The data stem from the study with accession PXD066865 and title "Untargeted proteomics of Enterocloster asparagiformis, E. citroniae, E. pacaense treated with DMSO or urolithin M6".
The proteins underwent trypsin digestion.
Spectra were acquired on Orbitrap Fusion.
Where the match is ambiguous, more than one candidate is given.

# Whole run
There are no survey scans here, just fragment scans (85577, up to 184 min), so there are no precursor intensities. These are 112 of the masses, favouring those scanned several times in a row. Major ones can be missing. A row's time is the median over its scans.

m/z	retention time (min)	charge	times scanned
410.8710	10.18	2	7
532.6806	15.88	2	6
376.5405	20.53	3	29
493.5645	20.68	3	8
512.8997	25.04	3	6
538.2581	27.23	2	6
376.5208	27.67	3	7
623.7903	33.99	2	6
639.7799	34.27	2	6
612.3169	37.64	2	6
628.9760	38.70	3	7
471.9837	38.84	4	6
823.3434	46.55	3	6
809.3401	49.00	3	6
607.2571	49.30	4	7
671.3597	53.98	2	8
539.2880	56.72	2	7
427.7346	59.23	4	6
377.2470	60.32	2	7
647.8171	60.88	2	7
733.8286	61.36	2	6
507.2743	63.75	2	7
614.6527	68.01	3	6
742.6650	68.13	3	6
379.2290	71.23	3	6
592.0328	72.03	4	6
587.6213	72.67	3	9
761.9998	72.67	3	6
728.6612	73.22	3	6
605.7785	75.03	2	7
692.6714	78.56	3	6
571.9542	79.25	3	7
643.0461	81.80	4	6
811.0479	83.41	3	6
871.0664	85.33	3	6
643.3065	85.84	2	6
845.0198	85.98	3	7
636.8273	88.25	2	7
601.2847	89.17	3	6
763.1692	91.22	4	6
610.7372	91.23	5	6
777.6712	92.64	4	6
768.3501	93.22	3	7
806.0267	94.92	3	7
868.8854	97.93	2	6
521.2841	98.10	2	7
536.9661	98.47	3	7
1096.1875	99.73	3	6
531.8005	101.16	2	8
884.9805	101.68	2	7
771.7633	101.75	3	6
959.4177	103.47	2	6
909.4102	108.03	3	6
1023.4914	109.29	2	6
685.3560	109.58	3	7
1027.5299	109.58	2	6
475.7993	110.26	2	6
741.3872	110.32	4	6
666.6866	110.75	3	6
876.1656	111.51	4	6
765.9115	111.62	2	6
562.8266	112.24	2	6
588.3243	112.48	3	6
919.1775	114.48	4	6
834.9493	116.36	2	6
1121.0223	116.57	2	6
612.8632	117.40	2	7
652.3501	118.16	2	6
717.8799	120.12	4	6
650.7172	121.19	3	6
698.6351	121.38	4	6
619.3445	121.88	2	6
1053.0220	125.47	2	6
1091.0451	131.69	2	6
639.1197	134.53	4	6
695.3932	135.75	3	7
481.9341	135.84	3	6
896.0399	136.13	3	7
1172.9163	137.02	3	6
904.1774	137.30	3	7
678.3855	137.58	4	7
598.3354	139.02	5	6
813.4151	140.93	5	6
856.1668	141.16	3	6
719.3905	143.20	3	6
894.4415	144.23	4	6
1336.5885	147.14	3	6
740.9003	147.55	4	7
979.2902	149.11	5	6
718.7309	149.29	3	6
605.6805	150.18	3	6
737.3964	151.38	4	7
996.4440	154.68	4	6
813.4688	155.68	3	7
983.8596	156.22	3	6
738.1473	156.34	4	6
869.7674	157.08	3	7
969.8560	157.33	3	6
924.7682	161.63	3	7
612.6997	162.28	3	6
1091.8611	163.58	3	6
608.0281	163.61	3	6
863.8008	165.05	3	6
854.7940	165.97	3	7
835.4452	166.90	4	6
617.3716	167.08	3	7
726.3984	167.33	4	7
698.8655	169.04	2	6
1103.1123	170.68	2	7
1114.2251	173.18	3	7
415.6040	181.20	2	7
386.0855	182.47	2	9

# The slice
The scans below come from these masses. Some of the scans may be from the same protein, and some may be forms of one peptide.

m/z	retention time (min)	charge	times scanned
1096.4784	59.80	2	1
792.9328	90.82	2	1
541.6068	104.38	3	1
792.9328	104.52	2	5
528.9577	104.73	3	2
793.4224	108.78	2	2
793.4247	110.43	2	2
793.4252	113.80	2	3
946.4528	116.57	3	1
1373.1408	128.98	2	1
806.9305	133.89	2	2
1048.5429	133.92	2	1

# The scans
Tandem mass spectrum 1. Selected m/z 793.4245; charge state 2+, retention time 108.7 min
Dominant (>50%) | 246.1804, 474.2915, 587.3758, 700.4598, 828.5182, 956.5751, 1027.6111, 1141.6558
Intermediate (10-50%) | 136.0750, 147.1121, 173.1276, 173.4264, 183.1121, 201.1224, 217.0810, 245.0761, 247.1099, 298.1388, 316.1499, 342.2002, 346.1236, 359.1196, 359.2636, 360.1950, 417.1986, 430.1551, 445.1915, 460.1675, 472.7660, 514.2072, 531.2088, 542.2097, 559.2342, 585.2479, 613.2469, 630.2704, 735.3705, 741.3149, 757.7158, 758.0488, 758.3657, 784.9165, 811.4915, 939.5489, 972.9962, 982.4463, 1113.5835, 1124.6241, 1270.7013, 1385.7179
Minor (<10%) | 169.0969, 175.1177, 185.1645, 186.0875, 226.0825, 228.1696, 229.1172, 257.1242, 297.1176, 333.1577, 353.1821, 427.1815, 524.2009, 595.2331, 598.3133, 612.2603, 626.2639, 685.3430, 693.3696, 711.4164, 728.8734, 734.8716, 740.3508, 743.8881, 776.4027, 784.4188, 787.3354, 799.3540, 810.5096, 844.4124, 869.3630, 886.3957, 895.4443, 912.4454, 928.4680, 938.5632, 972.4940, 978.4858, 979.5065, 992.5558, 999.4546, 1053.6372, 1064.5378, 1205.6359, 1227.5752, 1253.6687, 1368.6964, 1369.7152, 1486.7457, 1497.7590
Best match: VTN[+0.9840]ENAQQILDIVK (99%)
From: D-galactose/methyl-galactoside binding periplasmic protein MglB (CLOSTASPAR_03035, C0D198, [Clostridium] asparagiforme)
Fragment ions:
y(1): 147.1121
y(2): 246.1804
y(3): 359.2636
y(4): 474.2915
y(5): 587.3758
y(6): 700.4598
y(7): 828.5182
y(8): 956.5751
y(9): 1027.6111
y(10): 1141.6558
y(11): 1270.7013
y(12): 1385.7179
y(12) 2+: 693.3696
y(13) 2+: 743.8881
b(2): 201.1224
b(3): 316.1499
b(4): 445.1915
b(5): 559.2342
b(6): 630.2704
b(8): 886.3957
b(11): 1227.5752
y(2)-H2O: 228.1696
y(7)-H2O: 810.5096
y(7)-NH3: 811.4915
y(8)-H2O: 938.5632
y(8)-NH3: 939.5489
y(10)-NH3: 1124.6241
y(11)-NH3: 1253.6687
y(12)-NH3: 1368.6964
y(13)-NH3 2+: 735.3705
b(2)-H2O: 183.1121
b(3)-H2O: 298.1388
b(4)-H2O: 427.1815
b(5)-NH3: 542.2097
b(6)-H2O: 612.2603
b(6)-NH3: 613.2469
b(8)-NH3: 869.3630
b(9)-NH3: 982.4463
a(2): 173.1276
a(4): 417.1986
parent-H2O 2+: 784.4188
parent-NH3 2+: 784.9165
internal NA: 186.0875
internal TN[+0.9840]: 217.0810
internal LD: 229.1172
internal N[+0.9840]E: 245.0761
internal QQ: 257.1242
internal ILD: 342.2002
internal TN[+0.9840]E: 346.1236
internal N[+0.9840]EN: 359.1196
internal N[+0.9840]ENA: 430.1551
internal TN[+0.9840]EN: 460.1675

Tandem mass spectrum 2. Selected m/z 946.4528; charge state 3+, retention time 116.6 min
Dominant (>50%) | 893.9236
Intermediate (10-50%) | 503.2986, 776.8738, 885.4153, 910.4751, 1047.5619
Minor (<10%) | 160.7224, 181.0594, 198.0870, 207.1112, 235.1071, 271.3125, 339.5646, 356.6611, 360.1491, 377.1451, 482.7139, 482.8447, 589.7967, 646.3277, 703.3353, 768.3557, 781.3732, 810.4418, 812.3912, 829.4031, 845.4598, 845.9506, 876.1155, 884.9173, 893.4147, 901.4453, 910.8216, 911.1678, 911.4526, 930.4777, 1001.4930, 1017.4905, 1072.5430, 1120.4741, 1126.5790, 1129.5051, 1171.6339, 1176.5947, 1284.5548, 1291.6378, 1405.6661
Best match: unidentified

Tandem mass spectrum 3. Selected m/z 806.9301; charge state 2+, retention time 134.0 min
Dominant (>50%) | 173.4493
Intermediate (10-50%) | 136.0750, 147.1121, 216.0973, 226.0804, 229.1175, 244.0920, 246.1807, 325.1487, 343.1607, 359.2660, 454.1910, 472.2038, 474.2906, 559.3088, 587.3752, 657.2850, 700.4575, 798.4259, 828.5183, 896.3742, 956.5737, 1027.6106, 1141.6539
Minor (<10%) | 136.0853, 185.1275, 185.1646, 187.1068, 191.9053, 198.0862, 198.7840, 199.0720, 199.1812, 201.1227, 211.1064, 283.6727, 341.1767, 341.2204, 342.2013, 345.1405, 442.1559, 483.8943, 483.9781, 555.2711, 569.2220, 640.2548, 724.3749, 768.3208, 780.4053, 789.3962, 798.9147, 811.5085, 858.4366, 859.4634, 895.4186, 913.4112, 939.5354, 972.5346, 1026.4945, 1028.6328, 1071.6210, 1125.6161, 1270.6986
Compared with scan 1, the neutral mass is about 27.01 Da heavier. The peaks in common include that scan's y(4), y(5), y(6), y(7), y(8), y(9), y(10) and y(11). Moved by the same mass: that scan's b(3) to 343.1607, b(4) to 472.2038, b(6) to 657.2850.
Best match: [+27.9949]-VTNENAQQILDIVK (75%); else VT[+27.9949]NENAQQILDIVK (15%); else another sequence or form (10%)
From: D-galactose/methyl-galactoside binding periplasmic protein MglB (CLOSTASPAR_03035, C0D198, [Clostridium] asparagiforme)
Fragment ions (top candidate):
y(1): 147.1121
y(2): 246.1807
y(3): 359.2660
y(4): 474.2906
y(5): 587.3752
y(6): 700.4575
y(7): 828.5183
y(8): 956.5737
y(9): 1027.6106
y(10): 1141.6539
y(11): 1270.6986
b(2): 229.1175
b(3): 343.1607
b(4): 472.2038
b(6): 657.2850
b(9): 1026.4945
b(2)-H2O: 211.1064
b(3)-H2O: 325.1487
b(4)-H2O: 454.1910
b(5)-NH3: 569.2220
b(6)-NH3: 640.2548
b(7)-NH3: 768.3208
b(8)-NH3: 896.3742
a(2): 201.1227
parent-NH3 2+: 798.4259
internal TN-H2O: 198.0862
internal TN: 216.0973
internal NE-H2O: 226.0804
internal NE: 244.0920
internal ILD: 342.2013
internal TNE: 345.1405

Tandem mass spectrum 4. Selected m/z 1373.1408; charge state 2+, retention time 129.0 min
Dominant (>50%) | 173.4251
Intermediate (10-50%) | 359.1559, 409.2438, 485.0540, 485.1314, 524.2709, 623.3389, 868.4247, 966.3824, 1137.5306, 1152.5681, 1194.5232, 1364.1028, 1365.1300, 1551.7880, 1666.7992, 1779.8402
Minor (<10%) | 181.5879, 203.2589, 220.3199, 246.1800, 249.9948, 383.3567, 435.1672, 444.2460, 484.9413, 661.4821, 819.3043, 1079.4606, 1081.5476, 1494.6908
Best match: TAADIAC[+58.0055]DFLN[+0.9840]GKDVANVNMVDYVK (90%)
From: D-galactose/methyl-galactoside binding periplasmic protein MglB (CLOSTASPAR_03035, C0D198, [Clostridium] asparagiforme)
Fragment ions:
y(2): 246.1800
y(3): 409.2438
y(4): 524.2709
y(5): 623.3389
y(7): 868.4247
y(9): 1081.5476
y(10): 1152.5681
y(14): 1551.7880
y(15): 1666.7992
y(20) 2+: 1137.5306
b(4): 359.1559
b(8): 819.3043
b(9): 966.3824
b(10): 1079.4606

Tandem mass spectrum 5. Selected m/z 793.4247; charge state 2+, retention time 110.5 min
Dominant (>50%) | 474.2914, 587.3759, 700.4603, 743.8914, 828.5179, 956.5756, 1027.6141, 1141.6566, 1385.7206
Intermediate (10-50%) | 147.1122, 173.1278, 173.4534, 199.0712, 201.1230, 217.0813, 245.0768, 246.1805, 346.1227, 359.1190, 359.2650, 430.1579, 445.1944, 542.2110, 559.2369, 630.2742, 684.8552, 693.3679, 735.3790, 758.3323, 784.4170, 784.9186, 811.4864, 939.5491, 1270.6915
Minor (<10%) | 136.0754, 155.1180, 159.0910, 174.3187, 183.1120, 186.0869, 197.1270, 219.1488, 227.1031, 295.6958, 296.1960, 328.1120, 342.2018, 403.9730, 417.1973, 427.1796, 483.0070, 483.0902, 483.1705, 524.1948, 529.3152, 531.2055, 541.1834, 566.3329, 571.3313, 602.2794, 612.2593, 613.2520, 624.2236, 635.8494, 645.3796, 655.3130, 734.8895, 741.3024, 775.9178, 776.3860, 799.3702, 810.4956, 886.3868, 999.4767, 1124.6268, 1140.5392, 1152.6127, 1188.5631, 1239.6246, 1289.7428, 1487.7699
The same precursor as scan 1, but 2 min later. The peaks in common include scan 1's y(7), y(8), y(9), y(10), y(11), y(12), y(12) 2+ and y(13) 2+.
Best match: VTN[+0.9840]ENAQQILDIVK (99%)
From: D-galactose/methyl-galactoside binding periplasmic protein MglB (CLOSTASPAR_03035, C0D198, [Clostridium] asparagiforme)
Fragment ions:
y(1): 147.1122
y(2): 246.1805
y(3): 359.2650
y(4): 474.2914
y(5): 587.3759
y(6): 700.4603
y(7): 828.5179
y(8): 956.5756
y(9): 1027.6141
y(10): 1141.6566
y(10) 2+: 571.3313
y(11): 1270.6915
y(11) 2+: 635.8494
y(12): 1385.7206
y(12) 2+: 693.3679
y(13) 2+: 743.8914
b(2): 201.1230
b(4): 445.1944
b(5): 559.2369
b(6): 630.2742
b(7): 758.3323
b(8): 886.3868
b(9): 999.4767
y(7)-NH3: 811.4864
y(8)-NH3: 939.5491
y(10)-NH3: 1124.6268
y(12)-NH3 2+: 684.8552
y(13)-H2O 2+: 734.8895
y(13)-NH3 2+: 735.3790
b(2)-H2O: 183.1120
b(4)-H2O: 427.1796
b(5)-NH3: 542.2110
b(6)-H2O: 612.2593
b(6)-NH3: 613.2520
b(7)-NH3: 741.3024
a(2): 173.1278
a(4): 417.1973
a(6): 602.2794
parent-H2O 2+: 784.4170
parent-NH3 2+: 784.9186
internal NA: 186.0869
internal TN[+0.9840]-H2O: 199.0712
internal TN[+0.9840]: 217.0813
internal N[+0.9840]E: 245.0768
internal TN[+0.9840]E-H2O: 328.1120
internal ILD: 342.2018
internal TN[+0.9840]E: 346.1227
internal N[+0.9840]EN: 359.1190
internal N[+0.9840]ENA: 430.1579

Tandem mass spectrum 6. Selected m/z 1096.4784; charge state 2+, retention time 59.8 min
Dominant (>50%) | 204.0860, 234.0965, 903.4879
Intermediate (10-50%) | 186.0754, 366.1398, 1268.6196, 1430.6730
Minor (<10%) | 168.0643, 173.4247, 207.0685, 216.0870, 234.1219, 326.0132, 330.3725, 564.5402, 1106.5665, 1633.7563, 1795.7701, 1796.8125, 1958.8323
Best match: unassigned

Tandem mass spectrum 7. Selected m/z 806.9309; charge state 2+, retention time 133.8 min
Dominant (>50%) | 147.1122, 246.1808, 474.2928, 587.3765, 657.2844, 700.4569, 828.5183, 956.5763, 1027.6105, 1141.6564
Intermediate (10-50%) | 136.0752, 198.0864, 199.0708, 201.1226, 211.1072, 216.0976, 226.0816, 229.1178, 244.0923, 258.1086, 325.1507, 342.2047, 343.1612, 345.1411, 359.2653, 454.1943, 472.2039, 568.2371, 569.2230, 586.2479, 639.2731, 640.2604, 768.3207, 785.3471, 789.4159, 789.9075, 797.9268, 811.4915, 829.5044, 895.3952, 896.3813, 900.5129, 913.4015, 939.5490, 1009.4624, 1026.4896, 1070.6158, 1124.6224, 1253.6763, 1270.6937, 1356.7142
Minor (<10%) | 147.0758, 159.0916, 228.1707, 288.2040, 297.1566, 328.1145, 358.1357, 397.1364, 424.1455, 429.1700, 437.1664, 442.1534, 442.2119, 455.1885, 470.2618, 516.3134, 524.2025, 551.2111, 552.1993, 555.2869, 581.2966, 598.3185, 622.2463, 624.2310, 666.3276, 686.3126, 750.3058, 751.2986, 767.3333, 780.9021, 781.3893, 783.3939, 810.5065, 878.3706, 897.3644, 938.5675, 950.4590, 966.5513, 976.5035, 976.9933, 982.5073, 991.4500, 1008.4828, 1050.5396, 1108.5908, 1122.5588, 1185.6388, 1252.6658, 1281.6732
Relative to scan 5, the neutral mass is about 27.01 Da heavier. Shared peaks include that scan's y(4), y(5), y(6), y(7), y(8), y(9), y(10) and y(11). Moved by the same mass: that scan's b(4) to 472.2039, b(5) to 586.2479, b(6) to 657.2844, b(7) to 785.3471, b(8) to 913.4015.
Best match: VT[+27.9949]NENAQQILDIVK (65%); else [+27.9949]-VTNENAQQILDIVK (10%); else another sequence or form (25%)
From: D-galactose/methyl-galactoside binding periplasmic protein MglB (CLOSTASPAR_03035, C0D198, [Clostridium] asparagiforme), if the peptide is right
Fragment ions (top candidate):
y(1): 147.1122
y(2): 246.1808
y(3): 359.2653
y(4): 474.2928
y(5): 587.3765
y(6): 700.4569
y(7): 828.5183
y(8): 956.5763
y(9): 1027.6105
y(10): 1141.6564
y(11): 1270.6937
b(2): 229.1178
b(3): 343.1612
b(4): 472.2039
b(5): 586.2479
b(6): 657.2844
b(7): 785.3471
b(8): 913.4015
b(9): 1026.4896
y(2)-H2O: 228.1707
y(7)-H2O: 810.5065
y(7)-NH3: 811.4915
y(8)-H2O: 938.5675
y(8)-NH3: 939.5490
y(10)-NH3: 1124.6224
y(11)-NH3: 1253.6763
b(2)-H2O: 211.1072
b(3)-H2O: 325.1507
b(4)-H2O: 454.1943
b(5)-H2O: 568.2371
b(5)-NH3: 569.2230
b(6)-H2O: 639.2731
b(6)-NH3: 640.2604
b(7)-H2O: 767.3333
b(7)-NH3: 768.3207
b(8)-H2O: 895.3952
b(8)-NH3: 896.3813
b(9)-H2O: 1008.4828
b(9)-NH3: 1009.4624
a(2): 201.1226
parent-H2O 2+: 797.9268
internal T[+27.9949]N-CO: 216.0976
internal T[+27.9949]N-H2O: 226.0816
internal T[+27.9949]N: 244.0923
internal ILD: 342.2047
internal NEN: 358.1357
internal NENA: 429.1700
internal QILD: 470.2618

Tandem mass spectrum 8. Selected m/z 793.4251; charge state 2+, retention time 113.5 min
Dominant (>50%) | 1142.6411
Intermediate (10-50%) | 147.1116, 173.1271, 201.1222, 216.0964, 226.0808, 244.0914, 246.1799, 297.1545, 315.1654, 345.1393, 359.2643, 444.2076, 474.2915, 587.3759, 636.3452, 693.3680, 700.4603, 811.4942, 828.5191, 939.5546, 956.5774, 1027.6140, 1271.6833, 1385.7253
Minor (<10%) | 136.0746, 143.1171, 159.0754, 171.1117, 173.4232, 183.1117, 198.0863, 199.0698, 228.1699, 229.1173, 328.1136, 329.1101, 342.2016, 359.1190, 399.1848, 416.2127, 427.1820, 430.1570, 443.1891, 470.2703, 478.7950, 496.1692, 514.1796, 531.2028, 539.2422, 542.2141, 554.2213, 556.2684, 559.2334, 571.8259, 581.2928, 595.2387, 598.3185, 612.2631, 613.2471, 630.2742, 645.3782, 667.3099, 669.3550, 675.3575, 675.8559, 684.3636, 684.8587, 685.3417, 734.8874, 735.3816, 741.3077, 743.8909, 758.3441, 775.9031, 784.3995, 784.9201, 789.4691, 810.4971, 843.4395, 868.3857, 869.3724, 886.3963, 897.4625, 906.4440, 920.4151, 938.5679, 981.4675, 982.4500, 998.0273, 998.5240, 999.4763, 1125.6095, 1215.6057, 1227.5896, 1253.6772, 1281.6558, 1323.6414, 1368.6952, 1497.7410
Same precursor as scan 5, but 3 min later. A modification may sit on another residue here, which would move the fragments between the two sites. Recurring here: scan 5's y(5), y(6), y(7), y(8), y(9), y(12), y(12) 2+ and y(13) 2+.
Best match: VTNEN[+0.9840]AQQILDIVK (99%)
From: D-galactose/methyl-galactoside binding periplasmic protein MglB (CLOSTASPAR_03035, C0D198, [Clostridium] asparagiforme)
Fragment ions:
y(1): 147.1116
y(2): 246.1799
y(3): 359.2643
y(4): 474.2915
y(5): 587.3759
y(6): 700.4603
y(7): 828.5191
y(8): 956.5774
y(8) 2+: 478.7950
y(9): 1027.6140
y(10): 1142.6411
y(10) 2+: 571.8259
y(11): 1271.6833
y(11) 2+: 636.3452
y(12): 1385.7253
y(12) 2+: 693.3680
y(13) 2+: 743.8909
b(2): 201.1222
b(3): 315.1654
b(4): 444.2076
b(5): 559.2334
b(6): 630.2742
b(8): 886.3963
b(9): 999.4763
b(11): 1227.5896
y(2)-H2O: 228.1699
y(7)-H2O: 810.4971
y(7)-NH3: 811.4942
y(8)-H2O: 938.5679
y(8)-NH3: 939.5546
y(10)-NH3: 1125.6095
y(11)-H2O: 1253.6772
y(12)-NH3: 1368.6952
y(12)-H2O 2+: 684.3636
y(12)-NH3 2+: 684.8587
y(13)-H2O 2+: 734.8874
y(13)-NH3 2+: 735.3816
b(2)-H2O: 183.1117
b(3)-H2O: 297.1545
b(4)-NH3: 427.1820
b(5)-NH3: 542.2141
b(6)-H2O: 612.2631
b(6)-NH3: 613.2471
b(7)-NH3: 741.3077
b(8)-H2O: 868.3857
b(8)-NH3: 869.3724
b(9)-H2O: 981.4675
b(9)-NH3: 982.4500
b(12)-NH3: 1323.6414
a(2): 173.1271
a(4): 416.2127
parent-NH3 2+: 784.9201
internal TN-H2O: 198.0863
internal TN: 216.0964
internal NE-H2O: 226.0808
internal LD: 229.1173
internal NE: 244.0914
internal ILD: 342.2016
internal TNE: 345.1393
internal NEN[+0.9840]: 359.1190
internal NEN[+0.9840]A: 430.1570
internal N[+0.9840]AQQ: 443.1891

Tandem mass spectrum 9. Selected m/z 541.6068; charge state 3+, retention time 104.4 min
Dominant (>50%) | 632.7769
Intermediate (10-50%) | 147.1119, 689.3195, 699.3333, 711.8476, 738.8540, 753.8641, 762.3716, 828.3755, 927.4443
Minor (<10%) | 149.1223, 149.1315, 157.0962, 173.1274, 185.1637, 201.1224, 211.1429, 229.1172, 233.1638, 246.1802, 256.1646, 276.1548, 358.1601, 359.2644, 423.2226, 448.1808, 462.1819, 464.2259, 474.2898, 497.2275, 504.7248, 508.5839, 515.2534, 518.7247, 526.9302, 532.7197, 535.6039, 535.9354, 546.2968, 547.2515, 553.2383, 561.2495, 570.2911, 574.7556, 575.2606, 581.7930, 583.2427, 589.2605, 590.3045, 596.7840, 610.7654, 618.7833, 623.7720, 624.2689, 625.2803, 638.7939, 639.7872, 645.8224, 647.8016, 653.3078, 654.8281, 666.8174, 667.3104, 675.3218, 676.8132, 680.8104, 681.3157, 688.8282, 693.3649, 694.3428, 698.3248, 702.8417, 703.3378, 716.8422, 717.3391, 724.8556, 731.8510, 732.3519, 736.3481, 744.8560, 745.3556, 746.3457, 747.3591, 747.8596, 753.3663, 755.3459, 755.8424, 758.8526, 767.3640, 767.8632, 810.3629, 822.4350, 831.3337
Relative to scan 8, this peptide measures about 36.96 Da heavier. The peaks in common include scan 8's b(2), y(1), y(2), y(3) and y(4). Moved by the same mass, divided by the ion's charge: that scan's y(11) 2+ to 654.8281, y(12) 2+ to 711.8476, y(13) 2+ to 762.3716.
Best match: VTNENAQQILDIVK with a calcium ion in place of two protons (+37.947 Da); the site is not settled (90%)
From: D-galactose/methyl-galactoside binding periplasmic protein MglB (CLOSTASPAR_03035, C0D198, [Clostridium] asparagiforme)
Fragment ions:
y(1): 147.1119
y(2): 246.1802
y(3): 359.2644
y(4): 474.2898
y(11) 2+: 654.8281
y(12) 2+: 711.8476
y(13) 2+: 762.3716
y(13) 3+: 508.5839
b(2): 201.1224
y(11)-H2O 2+: 645.8224
y(12)-H2O 2+: 702.8417
y(12)-NH3 2+: 703.3378
y(13)-H2O 2+: 753.3663
y(13)-NH3 2+: 753.8641
a(2): 173.1274
parent-H2O 3+: 535.6039
parent-NH3 3+: 535.9354

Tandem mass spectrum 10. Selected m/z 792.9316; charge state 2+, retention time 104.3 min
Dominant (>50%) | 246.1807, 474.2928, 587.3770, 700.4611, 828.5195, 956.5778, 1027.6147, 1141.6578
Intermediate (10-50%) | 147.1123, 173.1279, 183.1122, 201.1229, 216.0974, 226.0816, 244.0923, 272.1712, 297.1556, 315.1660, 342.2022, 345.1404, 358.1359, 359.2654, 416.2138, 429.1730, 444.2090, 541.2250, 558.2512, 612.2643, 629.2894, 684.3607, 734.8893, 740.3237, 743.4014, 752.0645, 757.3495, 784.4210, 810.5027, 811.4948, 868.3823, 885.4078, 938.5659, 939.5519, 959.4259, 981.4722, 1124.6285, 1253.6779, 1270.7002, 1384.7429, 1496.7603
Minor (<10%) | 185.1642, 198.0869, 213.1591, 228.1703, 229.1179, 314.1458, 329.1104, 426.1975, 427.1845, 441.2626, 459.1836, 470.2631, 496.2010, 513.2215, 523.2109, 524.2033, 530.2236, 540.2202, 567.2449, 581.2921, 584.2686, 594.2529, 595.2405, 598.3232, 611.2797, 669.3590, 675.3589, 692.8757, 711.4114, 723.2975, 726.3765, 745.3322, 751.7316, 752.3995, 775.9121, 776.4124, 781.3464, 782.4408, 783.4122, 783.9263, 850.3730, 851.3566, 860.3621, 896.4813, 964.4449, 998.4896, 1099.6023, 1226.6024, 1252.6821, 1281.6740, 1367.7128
Against scan 1, this peptide measures about 0.99 Da lighter. Shared peaks include that scan's y(4), y(5), y(6), y(7), y(8), y(9), y(10) and y(11). Moved by the same mass: that scan's b(3) to 315.1660, b(4) to 444.2090, b(5) to 558.2512, b(6) to 629.2894, b(8) to 885.4078.
Best match: VTNENAQQILDIVK (99%)
From: D-galactose/methyl-galactoside binding periplasmic protein MglB (CLOSTASPAR_03035, C0D198, [Clostridium] asparagiforme)
Fragment ions:
y(1): 147.1123
y(2): 246.1807
y(3): 359.2654
y(4): 474.2928
y(5): 587.3770
y(6): 700.4611
y(7): 828.5195
y(8): 956.5778
y(9): 1027.6147
y(10): 1141.6578
y(11): 1270.7002
y(12): 1384.7429
y(12) 2+: 692.8757
y(13) 2+: 743.4014
b(2): 201.1229
b(3): 315.1660
b(4): 444.2090
b(5): 558.2512
b(6): 629.2894
b(7): 757.3495
b(8): 885.4078
b(9): 998.4896
b(11): 1226.6024
y(2)-H2O: 228.1703
y(7)-H2O: 810.5027
y(7)-NH3: 811.4948
y(8)-H2O: 938.5659
y(8)-NH3: 939.5519
y(10)-NH3: 1124.6285
y(11)-H2O: 1252.6821
y(11)-NH3: 1253.6779
y(12)-NH3: 1367.7128
y(12)-NH3 2+: 684.3607
y(13)-NH3 2+: 734.8893
b(2)-H2O: 183.1122
b(3)-H2O: 297.1556
b(4)-H2O: 426.1975
b(4)-NH3: 427.1845
b(5)-NH3: 541.2250
b(6)-H2O: 611.2797
b(6)-NH3: 612.2643
b(7)-NH3: 740.3237
b(8)-NH3: 868.3823
b(9)-NH3: 981.4722
a(2): 173.1279
a(4): 416.2138
parent-H2O 2+: 783.9263
parent-NH3 2+: 784.4210
internal IV-CO: 185.1642
internal TN-H2O: 198.0869
internal IV: 213.1591
internal TN: 216.0974
internal NE-H2O: 226.0816
internal LD: 229.1179
internal NE: 244.0923
internal NAQ: 314.1458
internal ILD: 342.2022
internal TNE: 345.1404
internal NEN: 358.1359
internal NENA: 429.1730
internal TNEN: 459.1836
internal QILD: 470.2631

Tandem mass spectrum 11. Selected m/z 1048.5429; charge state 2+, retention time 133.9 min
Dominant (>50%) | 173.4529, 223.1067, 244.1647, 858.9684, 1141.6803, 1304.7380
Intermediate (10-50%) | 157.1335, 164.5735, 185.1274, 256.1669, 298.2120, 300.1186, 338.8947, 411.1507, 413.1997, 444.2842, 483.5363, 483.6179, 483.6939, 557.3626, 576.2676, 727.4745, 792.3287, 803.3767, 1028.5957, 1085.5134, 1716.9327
Best match: SYEPSDLYLDSVAVITVPK (90%)
From: Serine-type D-Ala-D-Ala carboxypeptidase (CLOSTASPAR_04451, C0D5A5, [Clostridium] asparagiforme)
Fragment ions:
y(2): 244.1647
y(4): 444.2842
y(5): 557.3626
y(7): 727.4745
y(10): 1028.5957
y(11): 1141.6803
y(12): 1304.7380
y(16): 1716.9327
y(16) 2+: 858.9684
b(7): 792.3287
a(2): 223.1067
internal PSD: 300.1186
internal PSDL: 413.1997
internal PSDLY: 576.2676

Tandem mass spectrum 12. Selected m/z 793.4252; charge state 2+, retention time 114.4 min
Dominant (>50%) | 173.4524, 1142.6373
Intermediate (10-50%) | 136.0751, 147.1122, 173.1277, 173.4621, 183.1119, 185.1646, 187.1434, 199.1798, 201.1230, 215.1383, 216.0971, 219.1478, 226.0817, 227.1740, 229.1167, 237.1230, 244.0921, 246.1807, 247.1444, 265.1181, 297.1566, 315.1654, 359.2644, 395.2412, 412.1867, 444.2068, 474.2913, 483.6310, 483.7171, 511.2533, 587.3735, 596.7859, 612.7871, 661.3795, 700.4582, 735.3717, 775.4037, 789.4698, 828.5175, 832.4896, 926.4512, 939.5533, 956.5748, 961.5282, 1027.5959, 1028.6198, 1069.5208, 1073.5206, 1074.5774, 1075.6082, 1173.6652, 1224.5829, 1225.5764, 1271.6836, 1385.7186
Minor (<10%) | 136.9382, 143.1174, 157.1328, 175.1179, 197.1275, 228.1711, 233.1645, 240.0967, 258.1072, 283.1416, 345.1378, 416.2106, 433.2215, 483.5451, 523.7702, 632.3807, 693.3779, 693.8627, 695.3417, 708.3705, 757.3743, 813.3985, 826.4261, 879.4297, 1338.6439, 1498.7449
Same precursor as scan 8. Recurring here: that scan's y(4), y(5), y(6), y(7), y(8), y(10), y(11) and y(12).
Best match: VTNEN[+0.9840]AQQILDIVK (99%)
From: D-galactose/methyl-galactoside binding periplasmic protein MglB (CLOSTASPAR_03035, C0D198, [Clostridium] asparagiforme)
Fragment ions:
y(1): 147.1122
y(2): 246.1807
y(3): 359.2644
y(4): 474.2913
y(5): 587.3735
y(6): 700.4582
y(7): 828.5175
y(8): 956.5748
y(10): 1142.6373
y(11): 1271.6836
y(12): 1385.7186
b(2): 201.1230
b(3): 315.1654
b(4): 444.2068
y(2)-H2O: 228.1711
y(8)-NH3: 939.5533
y(13)-NH3 2+: 735.3717
b(2)-H2O: 183.1119
b(3)-H2O: 297.1566
a(2): 173.1277
a(4): 416.2106
internal TNE: 345.1378

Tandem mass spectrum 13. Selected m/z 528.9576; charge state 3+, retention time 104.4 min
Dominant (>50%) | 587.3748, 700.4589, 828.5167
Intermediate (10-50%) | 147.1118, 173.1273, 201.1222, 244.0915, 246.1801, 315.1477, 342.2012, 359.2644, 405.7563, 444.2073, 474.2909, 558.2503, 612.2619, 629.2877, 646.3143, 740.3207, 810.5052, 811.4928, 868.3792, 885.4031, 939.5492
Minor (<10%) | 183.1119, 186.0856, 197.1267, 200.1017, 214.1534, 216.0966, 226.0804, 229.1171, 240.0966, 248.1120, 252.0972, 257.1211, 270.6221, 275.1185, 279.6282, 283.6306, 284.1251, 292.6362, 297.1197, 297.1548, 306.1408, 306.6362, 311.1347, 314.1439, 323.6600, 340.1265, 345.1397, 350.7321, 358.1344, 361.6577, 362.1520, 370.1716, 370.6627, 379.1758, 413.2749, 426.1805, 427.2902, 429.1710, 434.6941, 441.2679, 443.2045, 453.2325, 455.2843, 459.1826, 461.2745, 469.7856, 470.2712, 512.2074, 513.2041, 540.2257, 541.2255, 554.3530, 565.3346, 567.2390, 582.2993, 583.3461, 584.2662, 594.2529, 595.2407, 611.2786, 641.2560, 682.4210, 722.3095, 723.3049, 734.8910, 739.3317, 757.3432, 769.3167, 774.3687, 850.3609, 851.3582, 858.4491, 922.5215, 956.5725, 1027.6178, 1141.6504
The same neutral mass as scan 10, at another charge and at about the same time. Shared peaks include scan 10's y(3), y(4), y(5), y(6), y(7), y(8), y(9) and y(10).
Best match: VTNENAQQILDIVK (99%)
From: D-galactose/methyl-galactoside binding periplasmic protein MglB (CLOSTASPAR_03035, C0D198, [Clostridium] asparagiforme)
Fragment ions:
y(1): 147.1118
y(2): 246.1801
y(3): 359.2644
y(4): 474.2909
y(5): 587.3748
y(6): 700.4589
y(6) 2+: 350.7321
y(7): 828.5167
y(8): 956.5725
y(9): 1027.6178
y(10): 1141.6504
b(2): 201.1222
b(4): 444.2073
b(5): 558.2503
b(6): 629.2877
b(7): 757.3432
b(8): 885.4031
y(7)-H2O: 810.5052
y(7)-NH3: 811.4928
y(7)-H2O 2+: 405.7563
y(8)-NH3: 939.5492
y(8)-H2O 2+: 469.7856
b(2)-H2O: 183.1119
b(3)-H2O: 297.1548
b(5)-NH3: 541.2255
b(6)-H2O: 611.2786
b(6)-NH3: 612.2619
b(7)-H2O: 739.3317
b(7)-NH3: 740.3207
b(8)-NH3: 868.3792
a(2): 173.1273
internal NA: 186.0856
internal AQ: 200.1017
internal TN: 216.0966
internal NE-H2O: 226.0804
internal LD: 229.1171
internal NE: 244.0915
internal QQ: 257.1211
internal NAQ: 314.1439
internal NEN-H2O: 340.1265
internal ILD: 342.2012
internal TNE: 345.1397
internal NEN: 358.1344
internal NENA: 429.1710
internal LDIV: 441.2679
internal ILDI: 455.2843
internal TNEN: 459.1826

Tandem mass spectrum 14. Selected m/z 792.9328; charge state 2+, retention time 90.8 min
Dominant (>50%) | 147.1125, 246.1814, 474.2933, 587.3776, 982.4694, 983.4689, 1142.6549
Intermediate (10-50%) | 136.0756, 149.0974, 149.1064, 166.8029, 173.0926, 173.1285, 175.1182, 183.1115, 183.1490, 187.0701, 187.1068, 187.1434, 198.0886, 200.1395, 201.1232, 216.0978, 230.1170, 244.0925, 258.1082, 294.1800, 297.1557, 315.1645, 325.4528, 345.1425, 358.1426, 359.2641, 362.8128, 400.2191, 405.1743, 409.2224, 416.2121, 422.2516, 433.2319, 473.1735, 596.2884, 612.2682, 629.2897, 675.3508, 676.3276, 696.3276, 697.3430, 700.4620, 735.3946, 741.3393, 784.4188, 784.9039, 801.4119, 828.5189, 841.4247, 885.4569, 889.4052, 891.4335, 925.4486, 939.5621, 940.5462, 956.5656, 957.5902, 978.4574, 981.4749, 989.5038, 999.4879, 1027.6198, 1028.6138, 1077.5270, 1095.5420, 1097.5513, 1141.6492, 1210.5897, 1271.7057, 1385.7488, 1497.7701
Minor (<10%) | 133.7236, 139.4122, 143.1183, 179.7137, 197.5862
Same neutral mass as scan 13, at another charge, but 14 min earlier. Recurring here: that scan's y(3), y(4), y(5), y(6), y(7), y(8), y(9) and y(10).
Best match: VTNENAQQILDIVK (99%)
From: D-galactose/methyl-galactoside binding periplasmic protein MglB (CLOSTASPAR_03035, C0D198, [Clostridium] asparagiforme)
Fragment ions:
y(1): 147.1125
y(2): 246.1814
y(3): 359.2641
y(4): 474.2933
y(5): 587.3776
y(6): 700.4620
y(7): 828.5189
y(8): 956.5656
y(9): 1027.6198
y(10): 1141.6492
b(2): 201.1232
b(3): 315.1645
b(6): 629.2897
y(8)-NH3: 939.5621
b(2)-H2O: 183.1115
b(3)-H2O: 297.1557
b(6)-NH3: 612.2682
b(9)-NH3: 981.4749
a(2): 173.1285
parent-NH3 2+: 784.4188
internal TNE: 345.1425

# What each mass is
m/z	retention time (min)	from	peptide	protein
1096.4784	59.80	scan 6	no label	-
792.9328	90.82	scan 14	VTNENAQQILDIVK	D-galactose/methyl-galactoside binding periplasmic protein MglB (C0D198)
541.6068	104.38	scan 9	VTNENAQQILDIVK + a calcium ion in place of two protons (+37.947 Da) (site open)	D-galactose/methyl-galactoside binding periplasmic protein MglB (C0D198)
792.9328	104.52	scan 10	VTNENAQQILDIVK	D-galactose/methyl-galactoside binding periplasmic protein MglB (C0D198)
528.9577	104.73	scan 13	VTNENAQQILDIVK	D-galactose/methyl-galactoside binding periplasmic protein MglB (C0D198)
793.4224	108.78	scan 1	VTN[+0.9840]ENAQQILDIVK	D-galactose/methyl-galactoside binding periplasmic protein MglB (C0D198)
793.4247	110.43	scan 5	VTN[+0.9840]ENAQQILDIVK	D-galactose/methyl-galactoside binding periplasmic protein MglB (C0D198)
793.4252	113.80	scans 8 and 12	VTNEN[+0.9840]AQQILDIVK	D-galactose/methyl-galactoside binding periplasmic protein MglB (C0D198)
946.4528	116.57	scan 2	no label	-
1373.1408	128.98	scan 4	TAADIAC[+58.0055]DFLN[+0.9840]GKDVANVNMVDYVK	D-galactose/methyl-galactoside binding periplasmic protein MglB (C0D198)
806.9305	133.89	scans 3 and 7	[+27.9949]-VTNENAQQILDIVK (site uncertain)	D-galactose/methyl-galactoside binding periplasmic protein MglB (C0D198)
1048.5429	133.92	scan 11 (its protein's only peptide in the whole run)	SYEPSDLYLDSVAVITVPK	Serine-type D-Ala-D-Ala carboxypeptidase (C0D5A5) (rests on one peptide)

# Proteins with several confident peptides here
- Scans 1, 3, 4, 5, 8, 9, 10, 12, 13 and 14: 2 peptides of D-galactose/methyl-galactoside binding periplasmic protein MglB (CLOSTASPAR_03035, C0D198, [Clostridium] asparagiforme). These scans cover residues 376-414 of its 414 residues. Scan 7 may belong here too.